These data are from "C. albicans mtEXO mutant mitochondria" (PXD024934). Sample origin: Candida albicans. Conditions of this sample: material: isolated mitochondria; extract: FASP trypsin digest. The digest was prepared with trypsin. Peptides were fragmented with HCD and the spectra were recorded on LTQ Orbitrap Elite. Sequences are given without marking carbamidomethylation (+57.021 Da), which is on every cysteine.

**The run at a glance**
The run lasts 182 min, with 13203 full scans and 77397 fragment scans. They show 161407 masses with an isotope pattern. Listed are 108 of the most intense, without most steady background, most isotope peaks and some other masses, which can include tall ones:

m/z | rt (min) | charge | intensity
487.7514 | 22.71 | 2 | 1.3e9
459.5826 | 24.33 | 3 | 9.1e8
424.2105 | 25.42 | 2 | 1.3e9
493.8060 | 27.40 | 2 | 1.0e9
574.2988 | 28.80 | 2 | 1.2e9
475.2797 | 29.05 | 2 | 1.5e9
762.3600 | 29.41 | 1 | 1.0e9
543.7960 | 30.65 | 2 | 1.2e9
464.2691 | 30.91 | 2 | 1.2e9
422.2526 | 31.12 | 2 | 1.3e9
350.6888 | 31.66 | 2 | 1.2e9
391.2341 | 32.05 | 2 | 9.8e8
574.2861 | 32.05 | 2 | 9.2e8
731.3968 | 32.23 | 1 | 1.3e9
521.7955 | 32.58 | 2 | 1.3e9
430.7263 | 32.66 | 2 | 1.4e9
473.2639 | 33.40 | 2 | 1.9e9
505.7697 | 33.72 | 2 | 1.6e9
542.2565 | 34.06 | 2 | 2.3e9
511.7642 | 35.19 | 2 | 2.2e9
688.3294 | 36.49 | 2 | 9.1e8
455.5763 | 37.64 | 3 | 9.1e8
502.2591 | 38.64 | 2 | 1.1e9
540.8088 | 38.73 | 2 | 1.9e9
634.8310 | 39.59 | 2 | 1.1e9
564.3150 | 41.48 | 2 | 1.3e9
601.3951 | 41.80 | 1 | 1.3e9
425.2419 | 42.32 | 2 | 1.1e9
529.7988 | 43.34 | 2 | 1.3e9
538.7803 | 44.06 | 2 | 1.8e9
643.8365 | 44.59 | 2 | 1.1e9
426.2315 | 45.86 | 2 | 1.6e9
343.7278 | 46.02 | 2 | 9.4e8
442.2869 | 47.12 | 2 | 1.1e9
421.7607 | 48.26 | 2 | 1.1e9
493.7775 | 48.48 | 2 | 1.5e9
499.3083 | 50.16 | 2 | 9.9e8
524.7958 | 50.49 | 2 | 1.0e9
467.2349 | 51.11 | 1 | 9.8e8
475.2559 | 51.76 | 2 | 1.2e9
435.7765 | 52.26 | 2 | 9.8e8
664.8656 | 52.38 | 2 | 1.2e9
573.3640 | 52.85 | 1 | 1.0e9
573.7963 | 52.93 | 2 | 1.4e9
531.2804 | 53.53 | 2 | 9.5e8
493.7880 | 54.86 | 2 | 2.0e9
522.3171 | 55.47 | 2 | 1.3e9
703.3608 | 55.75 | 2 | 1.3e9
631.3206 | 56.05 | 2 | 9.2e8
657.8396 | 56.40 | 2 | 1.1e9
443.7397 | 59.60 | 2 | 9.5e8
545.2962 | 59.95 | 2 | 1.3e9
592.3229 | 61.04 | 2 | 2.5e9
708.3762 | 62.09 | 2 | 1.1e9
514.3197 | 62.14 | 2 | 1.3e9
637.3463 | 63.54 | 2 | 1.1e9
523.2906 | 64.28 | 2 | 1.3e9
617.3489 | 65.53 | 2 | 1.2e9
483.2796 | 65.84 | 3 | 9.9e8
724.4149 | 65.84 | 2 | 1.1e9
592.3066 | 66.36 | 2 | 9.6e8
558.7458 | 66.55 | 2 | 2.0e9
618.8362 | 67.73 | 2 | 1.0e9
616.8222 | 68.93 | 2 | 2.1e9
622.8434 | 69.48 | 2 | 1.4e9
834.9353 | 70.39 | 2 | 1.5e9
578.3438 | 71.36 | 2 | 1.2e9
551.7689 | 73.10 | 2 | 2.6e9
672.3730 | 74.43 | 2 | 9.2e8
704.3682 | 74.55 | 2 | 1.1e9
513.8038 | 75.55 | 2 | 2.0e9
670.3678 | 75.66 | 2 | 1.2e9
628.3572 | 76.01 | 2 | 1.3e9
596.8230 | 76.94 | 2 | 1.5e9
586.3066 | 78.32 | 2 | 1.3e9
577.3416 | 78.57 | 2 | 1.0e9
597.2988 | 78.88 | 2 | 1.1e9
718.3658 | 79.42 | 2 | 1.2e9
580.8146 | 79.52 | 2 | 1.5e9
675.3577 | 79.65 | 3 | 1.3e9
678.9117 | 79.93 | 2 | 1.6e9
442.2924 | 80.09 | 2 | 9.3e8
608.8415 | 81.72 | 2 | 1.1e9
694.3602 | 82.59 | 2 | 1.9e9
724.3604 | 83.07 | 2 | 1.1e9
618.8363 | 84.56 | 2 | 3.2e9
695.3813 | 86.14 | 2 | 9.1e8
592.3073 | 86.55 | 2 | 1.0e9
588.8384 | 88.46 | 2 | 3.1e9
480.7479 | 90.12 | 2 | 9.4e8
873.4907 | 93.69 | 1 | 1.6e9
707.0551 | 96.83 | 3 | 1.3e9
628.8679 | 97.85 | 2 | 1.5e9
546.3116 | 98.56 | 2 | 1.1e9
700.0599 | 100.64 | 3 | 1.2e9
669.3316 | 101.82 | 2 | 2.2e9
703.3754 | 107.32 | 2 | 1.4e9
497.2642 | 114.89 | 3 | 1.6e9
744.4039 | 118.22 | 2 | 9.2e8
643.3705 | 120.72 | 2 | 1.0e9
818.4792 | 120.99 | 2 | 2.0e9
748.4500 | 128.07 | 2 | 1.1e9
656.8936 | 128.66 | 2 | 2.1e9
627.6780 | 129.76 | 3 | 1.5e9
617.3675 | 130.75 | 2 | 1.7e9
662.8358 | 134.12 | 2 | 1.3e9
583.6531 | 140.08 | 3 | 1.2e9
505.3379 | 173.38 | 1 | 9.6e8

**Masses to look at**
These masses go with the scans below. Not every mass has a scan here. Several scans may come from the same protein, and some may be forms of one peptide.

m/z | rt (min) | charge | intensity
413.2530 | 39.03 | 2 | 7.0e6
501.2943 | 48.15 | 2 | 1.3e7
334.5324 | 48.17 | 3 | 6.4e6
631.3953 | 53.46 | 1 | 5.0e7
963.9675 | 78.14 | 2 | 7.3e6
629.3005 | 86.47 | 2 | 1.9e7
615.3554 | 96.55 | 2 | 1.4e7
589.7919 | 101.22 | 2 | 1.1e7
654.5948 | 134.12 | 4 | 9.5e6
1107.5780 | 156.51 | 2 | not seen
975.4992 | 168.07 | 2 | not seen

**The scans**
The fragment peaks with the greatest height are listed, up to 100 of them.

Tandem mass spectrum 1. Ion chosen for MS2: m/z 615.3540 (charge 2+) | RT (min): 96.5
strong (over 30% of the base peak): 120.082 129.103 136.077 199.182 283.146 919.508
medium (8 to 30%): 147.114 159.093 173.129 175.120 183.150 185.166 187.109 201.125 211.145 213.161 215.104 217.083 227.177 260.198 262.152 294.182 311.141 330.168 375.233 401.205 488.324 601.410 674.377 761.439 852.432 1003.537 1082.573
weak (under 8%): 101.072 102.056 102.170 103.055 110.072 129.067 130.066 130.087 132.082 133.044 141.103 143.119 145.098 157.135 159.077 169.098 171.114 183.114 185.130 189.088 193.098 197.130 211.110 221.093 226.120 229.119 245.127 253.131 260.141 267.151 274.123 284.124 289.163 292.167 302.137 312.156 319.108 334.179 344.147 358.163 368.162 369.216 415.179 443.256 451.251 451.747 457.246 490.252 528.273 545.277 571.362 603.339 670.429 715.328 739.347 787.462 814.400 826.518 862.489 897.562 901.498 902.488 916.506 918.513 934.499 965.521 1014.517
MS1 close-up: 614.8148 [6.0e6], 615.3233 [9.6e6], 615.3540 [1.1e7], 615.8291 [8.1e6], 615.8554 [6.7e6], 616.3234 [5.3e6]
Explained peaks: 147.114 y1 +K | 260.198 y2 +L | 490.252 y4 +DD | 603.339 y5 +I | 674.377 y6 +A | 787.462 y7 +I | 916.506 y8 +E | 1003.537 y9 +S | 227.177 b2 +II | 443.256 b4 +SE | 129.103 y1-H2O | 130.087 y1-NH3 | 199.182 a2 | 102.056 imm E
ID: IISEIAIDDLK (confident)
Probably mixed in: FYGTCLLISR [z=2] - 175.120 y1 | 262.152 y2 | 311.141 b2 | 368.162 b3 | 488.324 y4 | 601.410 y5 | 761.439 y6 | 862.489 y7 | 919.508 y8 | 1082.573 y9

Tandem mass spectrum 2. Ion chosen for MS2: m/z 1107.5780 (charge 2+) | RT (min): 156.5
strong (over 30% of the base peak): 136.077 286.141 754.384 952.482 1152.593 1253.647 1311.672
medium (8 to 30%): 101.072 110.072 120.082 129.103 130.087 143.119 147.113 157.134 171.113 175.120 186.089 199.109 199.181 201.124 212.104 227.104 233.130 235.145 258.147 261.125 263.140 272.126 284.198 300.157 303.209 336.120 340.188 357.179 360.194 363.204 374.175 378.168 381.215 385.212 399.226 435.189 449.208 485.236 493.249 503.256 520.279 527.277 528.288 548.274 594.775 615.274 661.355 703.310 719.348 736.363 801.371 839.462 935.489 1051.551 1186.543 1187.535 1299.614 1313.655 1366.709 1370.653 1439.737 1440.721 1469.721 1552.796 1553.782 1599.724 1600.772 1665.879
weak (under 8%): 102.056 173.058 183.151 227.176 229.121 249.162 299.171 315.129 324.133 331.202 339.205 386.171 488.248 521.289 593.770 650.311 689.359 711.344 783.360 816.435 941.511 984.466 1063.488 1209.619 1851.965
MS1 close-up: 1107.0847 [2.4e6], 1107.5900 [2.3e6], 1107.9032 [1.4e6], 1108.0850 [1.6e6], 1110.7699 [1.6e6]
Explained peaks: 147.113 y1 +K | 381.215 y3 +FS | 528.288 y4 +F | 754.384 y6 +PE | 952.482 y8 +PT | 1051.551 y9 +V | 1311.672 y11 +PY | 1439.737 y13 +GA | 1552.796 y14 +L | 1665.879 y15 +I | 263.140 b2 +YV | 378.168 b3 +D | 435.189 b4 +G | 548.274 b5 +I | 661.355 b6 +I | 129.103 y1-H2O | 130.087 y1-NH3 | 363.204 y3-H2O | 736.363 y6-H2O | 235.145 a2 | 520.279 a5 | 272.126 VDG internal | 284.198 GII internal | 286.141 DGI internal | 339.205 LGAP internal | 360.194 PYV internal | 374.175 PEF internal | 385.212 VDGI internal | 399.226 DGII internal | 719.348 PTPEFF internal | 102.056 imm E | 120.082 imm F | 136.077 imm Y
ID: YVDGIILGAPYVPTPEFFSK with an M+1 precursor (probable)

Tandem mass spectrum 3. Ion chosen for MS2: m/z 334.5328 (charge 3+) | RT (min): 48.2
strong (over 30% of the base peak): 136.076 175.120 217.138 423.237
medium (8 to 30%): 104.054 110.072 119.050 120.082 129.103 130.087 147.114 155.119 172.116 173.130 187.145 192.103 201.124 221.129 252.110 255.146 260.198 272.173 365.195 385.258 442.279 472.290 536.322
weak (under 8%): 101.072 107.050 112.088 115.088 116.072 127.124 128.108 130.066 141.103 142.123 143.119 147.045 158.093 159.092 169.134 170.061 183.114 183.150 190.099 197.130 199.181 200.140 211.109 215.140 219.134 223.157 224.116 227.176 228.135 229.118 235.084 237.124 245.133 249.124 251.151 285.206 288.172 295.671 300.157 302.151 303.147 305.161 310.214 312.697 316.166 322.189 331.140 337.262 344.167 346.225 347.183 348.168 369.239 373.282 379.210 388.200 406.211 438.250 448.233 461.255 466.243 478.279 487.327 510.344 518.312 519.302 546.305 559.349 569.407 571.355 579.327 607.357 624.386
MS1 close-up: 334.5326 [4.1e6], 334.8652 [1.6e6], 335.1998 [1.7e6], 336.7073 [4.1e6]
Explained peaks: 147.114 y1 +K | 260.198 y2 +I | 373.282 y3 +I | 187.145 y3++ | 510.344 y4 +H | 624.386 y5 +N | 312.697 y5++ | 369.239 y6++ +L | 129.103 y1-H2O | 130.087 y1-NH3 | 607.357 y5-NH3 | 237.124 a2 | 365.195 LNH internal | 466.243 TLNH internal | 478.279 LNHI internal | 110.072 imm H | 136.076 imm Y
ID: YTLNHIIK (confident)

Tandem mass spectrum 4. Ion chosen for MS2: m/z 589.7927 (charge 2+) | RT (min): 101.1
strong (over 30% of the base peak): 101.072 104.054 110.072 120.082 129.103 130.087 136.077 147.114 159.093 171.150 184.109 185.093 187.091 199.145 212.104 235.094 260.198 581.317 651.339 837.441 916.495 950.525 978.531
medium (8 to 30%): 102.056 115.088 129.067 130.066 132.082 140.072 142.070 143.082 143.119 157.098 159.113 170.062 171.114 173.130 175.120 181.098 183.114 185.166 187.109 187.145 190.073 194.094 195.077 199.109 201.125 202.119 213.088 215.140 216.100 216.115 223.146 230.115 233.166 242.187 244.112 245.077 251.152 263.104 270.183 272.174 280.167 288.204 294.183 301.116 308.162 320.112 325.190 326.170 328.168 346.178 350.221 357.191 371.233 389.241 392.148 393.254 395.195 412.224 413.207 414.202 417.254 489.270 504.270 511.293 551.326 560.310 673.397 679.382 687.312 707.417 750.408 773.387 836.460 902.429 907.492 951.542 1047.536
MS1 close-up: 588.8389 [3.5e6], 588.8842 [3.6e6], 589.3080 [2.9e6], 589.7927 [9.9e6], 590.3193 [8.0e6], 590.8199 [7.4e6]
Explained peaks: 147.114 y1 +K | 260.198 y2 +L | 489.270 y4 +ND | 560.310 y5 +A | 673.397 y6 +I | 916.495 y8 +GW | 1047.536 y9 +M | 320.112 b3 +MMG | 129.103 y1-H2O | 130.087 y1-NH3 | 242.187 y2-H2O | 245.077 b2-H2O | 235.094 a2 | 301.116 AND internal | 414.202 IAND internal | 104.054 imm M | 159.093 imm W
ID: MMGWIANDLK (confident)
Probably mixed in: VVAAEGVGSLFK [z=2] - 199.145 b2 | 270.183 b3 | 294.183 y2 | 551.326 y5 | 707.417 y7 | 836.460 y8 | 907.492 y9 | 978.531 y10

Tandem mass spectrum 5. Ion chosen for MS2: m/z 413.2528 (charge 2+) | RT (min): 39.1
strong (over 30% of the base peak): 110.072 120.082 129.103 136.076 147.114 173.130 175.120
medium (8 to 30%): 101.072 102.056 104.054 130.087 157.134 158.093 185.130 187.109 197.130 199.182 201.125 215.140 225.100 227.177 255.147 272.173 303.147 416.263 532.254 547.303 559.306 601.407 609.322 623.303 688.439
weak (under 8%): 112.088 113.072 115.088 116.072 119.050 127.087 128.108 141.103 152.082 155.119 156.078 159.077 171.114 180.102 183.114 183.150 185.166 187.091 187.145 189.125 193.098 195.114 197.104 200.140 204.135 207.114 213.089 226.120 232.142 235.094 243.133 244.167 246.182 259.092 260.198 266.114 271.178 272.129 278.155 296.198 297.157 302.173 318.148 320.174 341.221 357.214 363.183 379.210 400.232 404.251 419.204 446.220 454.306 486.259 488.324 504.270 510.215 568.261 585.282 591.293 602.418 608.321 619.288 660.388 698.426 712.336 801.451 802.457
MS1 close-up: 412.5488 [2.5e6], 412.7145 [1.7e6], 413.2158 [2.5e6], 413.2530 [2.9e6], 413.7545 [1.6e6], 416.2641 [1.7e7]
Explained peaks: 175.120 y1 +R | 488.324 y4 +SLL | 601.407 y5 +L | 688.439 y6 +S | 225.100 b2 +HS | 158.093 y1-NH3 | 271.178 y2-NH3 | 320.174 b3-H2O | 197.104 a2 | 404.251 precursor-H2O++ | 110.072 imm H | 112.088 imm R-NH3
ID: HSLSLLR (probable)

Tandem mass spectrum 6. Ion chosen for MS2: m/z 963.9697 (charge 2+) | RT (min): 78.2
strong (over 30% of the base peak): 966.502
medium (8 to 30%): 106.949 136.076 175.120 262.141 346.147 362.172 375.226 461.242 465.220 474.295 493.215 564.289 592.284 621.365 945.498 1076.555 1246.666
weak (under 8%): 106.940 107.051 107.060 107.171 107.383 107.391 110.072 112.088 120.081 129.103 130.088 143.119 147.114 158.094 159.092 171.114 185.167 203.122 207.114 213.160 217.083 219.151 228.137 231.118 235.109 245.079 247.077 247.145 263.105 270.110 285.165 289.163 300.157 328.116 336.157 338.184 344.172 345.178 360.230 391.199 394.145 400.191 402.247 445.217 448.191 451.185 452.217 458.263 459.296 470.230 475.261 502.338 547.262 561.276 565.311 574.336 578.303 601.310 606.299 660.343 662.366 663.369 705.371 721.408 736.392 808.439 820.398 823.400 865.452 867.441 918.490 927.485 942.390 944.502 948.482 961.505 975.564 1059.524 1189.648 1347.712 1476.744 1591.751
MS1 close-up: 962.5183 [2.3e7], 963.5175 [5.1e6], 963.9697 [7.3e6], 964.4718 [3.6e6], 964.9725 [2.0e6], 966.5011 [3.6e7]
Explained peaks: 175.120 y1 +R | 289.163 y2 +N | 402.247 y3 +L | 565.311 y4 +Y | 721.408 y6 +GV | 808.439 y7 +S | 865.452 y8 +G | 1076.555 y10 +NP | 1189.648 y11 +L | 1246.666 y12 +G | 1347.712 y13 +T | 1476.744 y14 +E | 235.109 b2 +YA | 336.157 b3 +T | 451.185 b4 +D | 158.094 y1-NH3 | 944.502 y9-H2O | 1059.524 y10-NH3 | 207.114 a2 | 112.088 imm R-NH3 | 136.076 imm Y
ID: YATDETGLNPGSGVYLNR (confident)

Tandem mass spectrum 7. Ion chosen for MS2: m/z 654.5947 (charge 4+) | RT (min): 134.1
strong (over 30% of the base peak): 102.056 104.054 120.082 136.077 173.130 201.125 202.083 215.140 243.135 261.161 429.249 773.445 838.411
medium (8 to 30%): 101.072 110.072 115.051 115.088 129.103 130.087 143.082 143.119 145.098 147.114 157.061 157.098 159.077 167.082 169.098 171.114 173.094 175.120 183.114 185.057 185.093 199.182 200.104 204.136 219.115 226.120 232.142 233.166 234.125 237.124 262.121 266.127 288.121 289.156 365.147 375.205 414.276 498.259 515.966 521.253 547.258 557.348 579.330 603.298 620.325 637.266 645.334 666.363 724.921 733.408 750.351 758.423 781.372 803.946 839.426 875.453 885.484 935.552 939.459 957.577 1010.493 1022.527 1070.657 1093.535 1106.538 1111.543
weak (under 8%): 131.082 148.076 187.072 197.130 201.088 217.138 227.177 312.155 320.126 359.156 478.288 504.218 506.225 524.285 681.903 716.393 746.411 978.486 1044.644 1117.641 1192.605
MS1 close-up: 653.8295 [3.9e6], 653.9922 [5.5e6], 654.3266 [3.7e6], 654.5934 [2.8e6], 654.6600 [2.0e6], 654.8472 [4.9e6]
Explained peaks: 147.114 y1 +K | 204.136 y2 +G | 429.249 y4 +PQ | 557.348 y5 +K | 935.552 y8 +HQL | 724.921 y13++ | 773.445 y14++ +P | 515.966 y14+++ | 202.083 b2 +SN | 365.147 b3 +Y | 129.103 y1-H2O | 130.087 y1-NH3 | 185.057 b2-NH3 | 498.259 PSLEA internal | 101.072 imm Q | 102.056 imm E | 104.054 imm M | 110.072 imm H | 136.077 imm Y
ID: SNYMSLLEMPSLEAIHQLKPQGK with an M+1 precursor (probable)

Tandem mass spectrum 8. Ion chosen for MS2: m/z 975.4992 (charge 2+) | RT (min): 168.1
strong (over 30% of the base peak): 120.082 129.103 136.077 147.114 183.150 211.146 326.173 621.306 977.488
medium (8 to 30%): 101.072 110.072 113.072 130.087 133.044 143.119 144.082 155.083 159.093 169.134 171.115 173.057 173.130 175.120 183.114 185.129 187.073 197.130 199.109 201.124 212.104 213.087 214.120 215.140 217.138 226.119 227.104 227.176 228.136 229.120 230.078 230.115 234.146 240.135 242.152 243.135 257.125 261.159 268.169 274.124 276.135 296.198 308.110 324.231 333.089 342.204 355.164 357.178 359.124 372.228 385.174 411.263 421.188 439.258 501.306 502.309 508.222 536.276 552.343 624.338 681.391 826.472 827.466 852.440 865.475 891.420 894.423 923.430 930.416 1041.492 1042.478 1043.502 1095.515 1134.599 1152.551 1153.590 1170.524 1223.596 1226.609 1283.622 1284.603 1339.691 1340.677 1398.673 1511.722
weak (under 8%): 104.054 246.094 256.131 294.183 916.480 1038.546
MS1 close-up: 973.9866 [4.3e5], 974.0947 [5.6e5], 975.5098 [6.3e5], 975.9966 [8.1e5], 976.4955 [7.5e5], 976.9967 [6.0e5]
Explained peaks: 147.114 y1 +K | 261.159 y3 +GG | 421.188 y4 +C | 508.222 y5 +S | 621.306 y6 +L | 894.423 y8 +CI | 1041.492 y9 +F | 1283.622 y11 +LE | 1511.722 y13 +DI | 229.120 b2 +EV | 326.173 b3 +P | 439.258 b4 +L | 129.103 y1-H2O | 130.087 y1-NH3 | 852.440 y15-H2O++ | 536.276 b5-H2O | 201.124 a2 | 411.263 a4 | 342.204 LDI internal | 552.343 PLDIL internal | 681.391 PLDILE internal | 120.082 imm F | 133.044 imm C(cam)
ID: EVPLDILEFCILSCGGK (confident)

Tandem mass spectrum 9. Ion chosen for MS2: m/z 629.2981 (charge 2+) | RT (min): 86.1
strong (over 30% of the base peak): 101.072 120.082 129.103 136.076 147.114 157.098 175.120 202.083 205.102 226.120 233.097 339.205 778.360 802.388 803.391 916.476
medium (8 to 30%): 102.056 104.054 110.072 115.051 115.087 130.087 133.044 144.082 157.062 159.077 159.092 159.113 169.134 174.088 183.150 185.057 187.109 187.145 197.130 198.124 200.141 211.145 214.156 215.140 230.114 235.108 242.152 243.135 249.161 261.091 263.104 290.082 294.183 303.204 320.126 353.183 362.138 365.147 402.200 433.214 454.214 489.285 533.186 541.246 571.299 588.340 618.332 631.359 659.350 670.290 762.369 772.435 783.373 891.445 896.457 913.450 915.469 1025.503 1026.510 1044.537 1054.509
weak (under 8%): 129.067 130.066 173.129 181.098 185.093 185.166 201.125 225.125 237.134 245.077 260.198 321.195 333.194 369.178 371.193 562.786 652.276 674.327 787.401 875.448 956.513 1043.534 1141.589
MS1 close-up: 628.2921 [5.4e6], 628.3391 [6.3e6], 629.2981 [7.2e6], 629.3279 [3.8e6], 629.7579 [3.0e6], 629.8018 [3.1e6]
Explained peaks: 147.114 y1 +K | 294.183 y2 +F | 454.214 y3 +C | 541.246 y4 +S | 670.290 y5 +E | 783.373 y6 +I | 896.457 y7 +I | 1025.503 y8 +E | 233.097 b2 +TM | 362.138 b3 +E | 129.103 y1-H2O | 130.087 y1-NH3 | 652.276 y5-H2O | 205.102 a2 | 102.056 imm E | 104.054 imm M | 120.082 imm F | 133.044 imm C(cam) | 1026.510 y8 isotope
ID: TMEIIESCFK (confident)

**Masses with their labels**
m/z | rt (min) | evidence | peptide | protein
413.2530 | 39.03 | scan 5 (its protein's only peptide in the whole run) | HSLSLLR | LAP4 (rests on one peptide)
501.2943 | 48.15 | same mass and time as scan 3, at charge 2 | YTLNHIIK | NOP7
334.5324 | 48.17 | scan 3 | YTLNHIIK | NOP7
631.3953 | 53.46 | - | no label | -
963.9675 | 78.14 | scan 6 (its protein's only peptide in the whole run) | YATDETGLNPGSGVYLNR | MUQ1 (rests on one peptide)
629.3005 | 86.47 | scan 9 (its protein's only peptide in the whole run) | TMEIIESCFK | 5-formyltetrahydrofolate cyclo-ligase (Q59TA8) (rests on one peptide)
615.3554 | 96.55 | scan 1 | IISEIAIDDLK | NOP7
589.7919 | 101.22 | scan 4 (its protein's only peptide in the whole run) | MMGWIANDLK | 17-beta-hydroxysteroid dehydrogenase-like protein (A0A1D8PFV8) (rests on one peptide)
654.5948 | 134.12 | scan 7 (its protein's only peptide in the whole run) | SNYMSLLEMPSLEAIHQLKPQGK with an M+1 precursor | 5-formyltetrahydrofolate cyclo-ligase (Q59TA8) (rests on one peptide)
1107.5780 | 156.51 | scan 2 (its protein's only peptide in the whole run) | YVDGIILGAPYVPTPEFFSK with an M+1 precursor | MUQ1 (rests on one peptide)
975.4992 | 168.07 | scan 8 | EVPLDILEFCILSCGGK | NOP7

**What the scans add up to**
- Scans 1, 3 and 8: 3 peptides of Pescadillo homolog (NOP7, Q59X38). These scans cover residues 113-120 and 350-377 of its 587 residues.
- Scans 2 and 6: 2 peptides of ethanolamine-phosphate cytidylyltransferase (MUQ1, A0A1D8PG14). These scans cover residues 172-189 and 272-291 of its 372 residues.
- Scans 7 and 9: 2 peptides of 5-formyltetrahydrofolate cyclo-ligase (CAALFM_C102020WA, Q59TA8). These scans cover residues 65-74 and 94-116 of its 207 residues.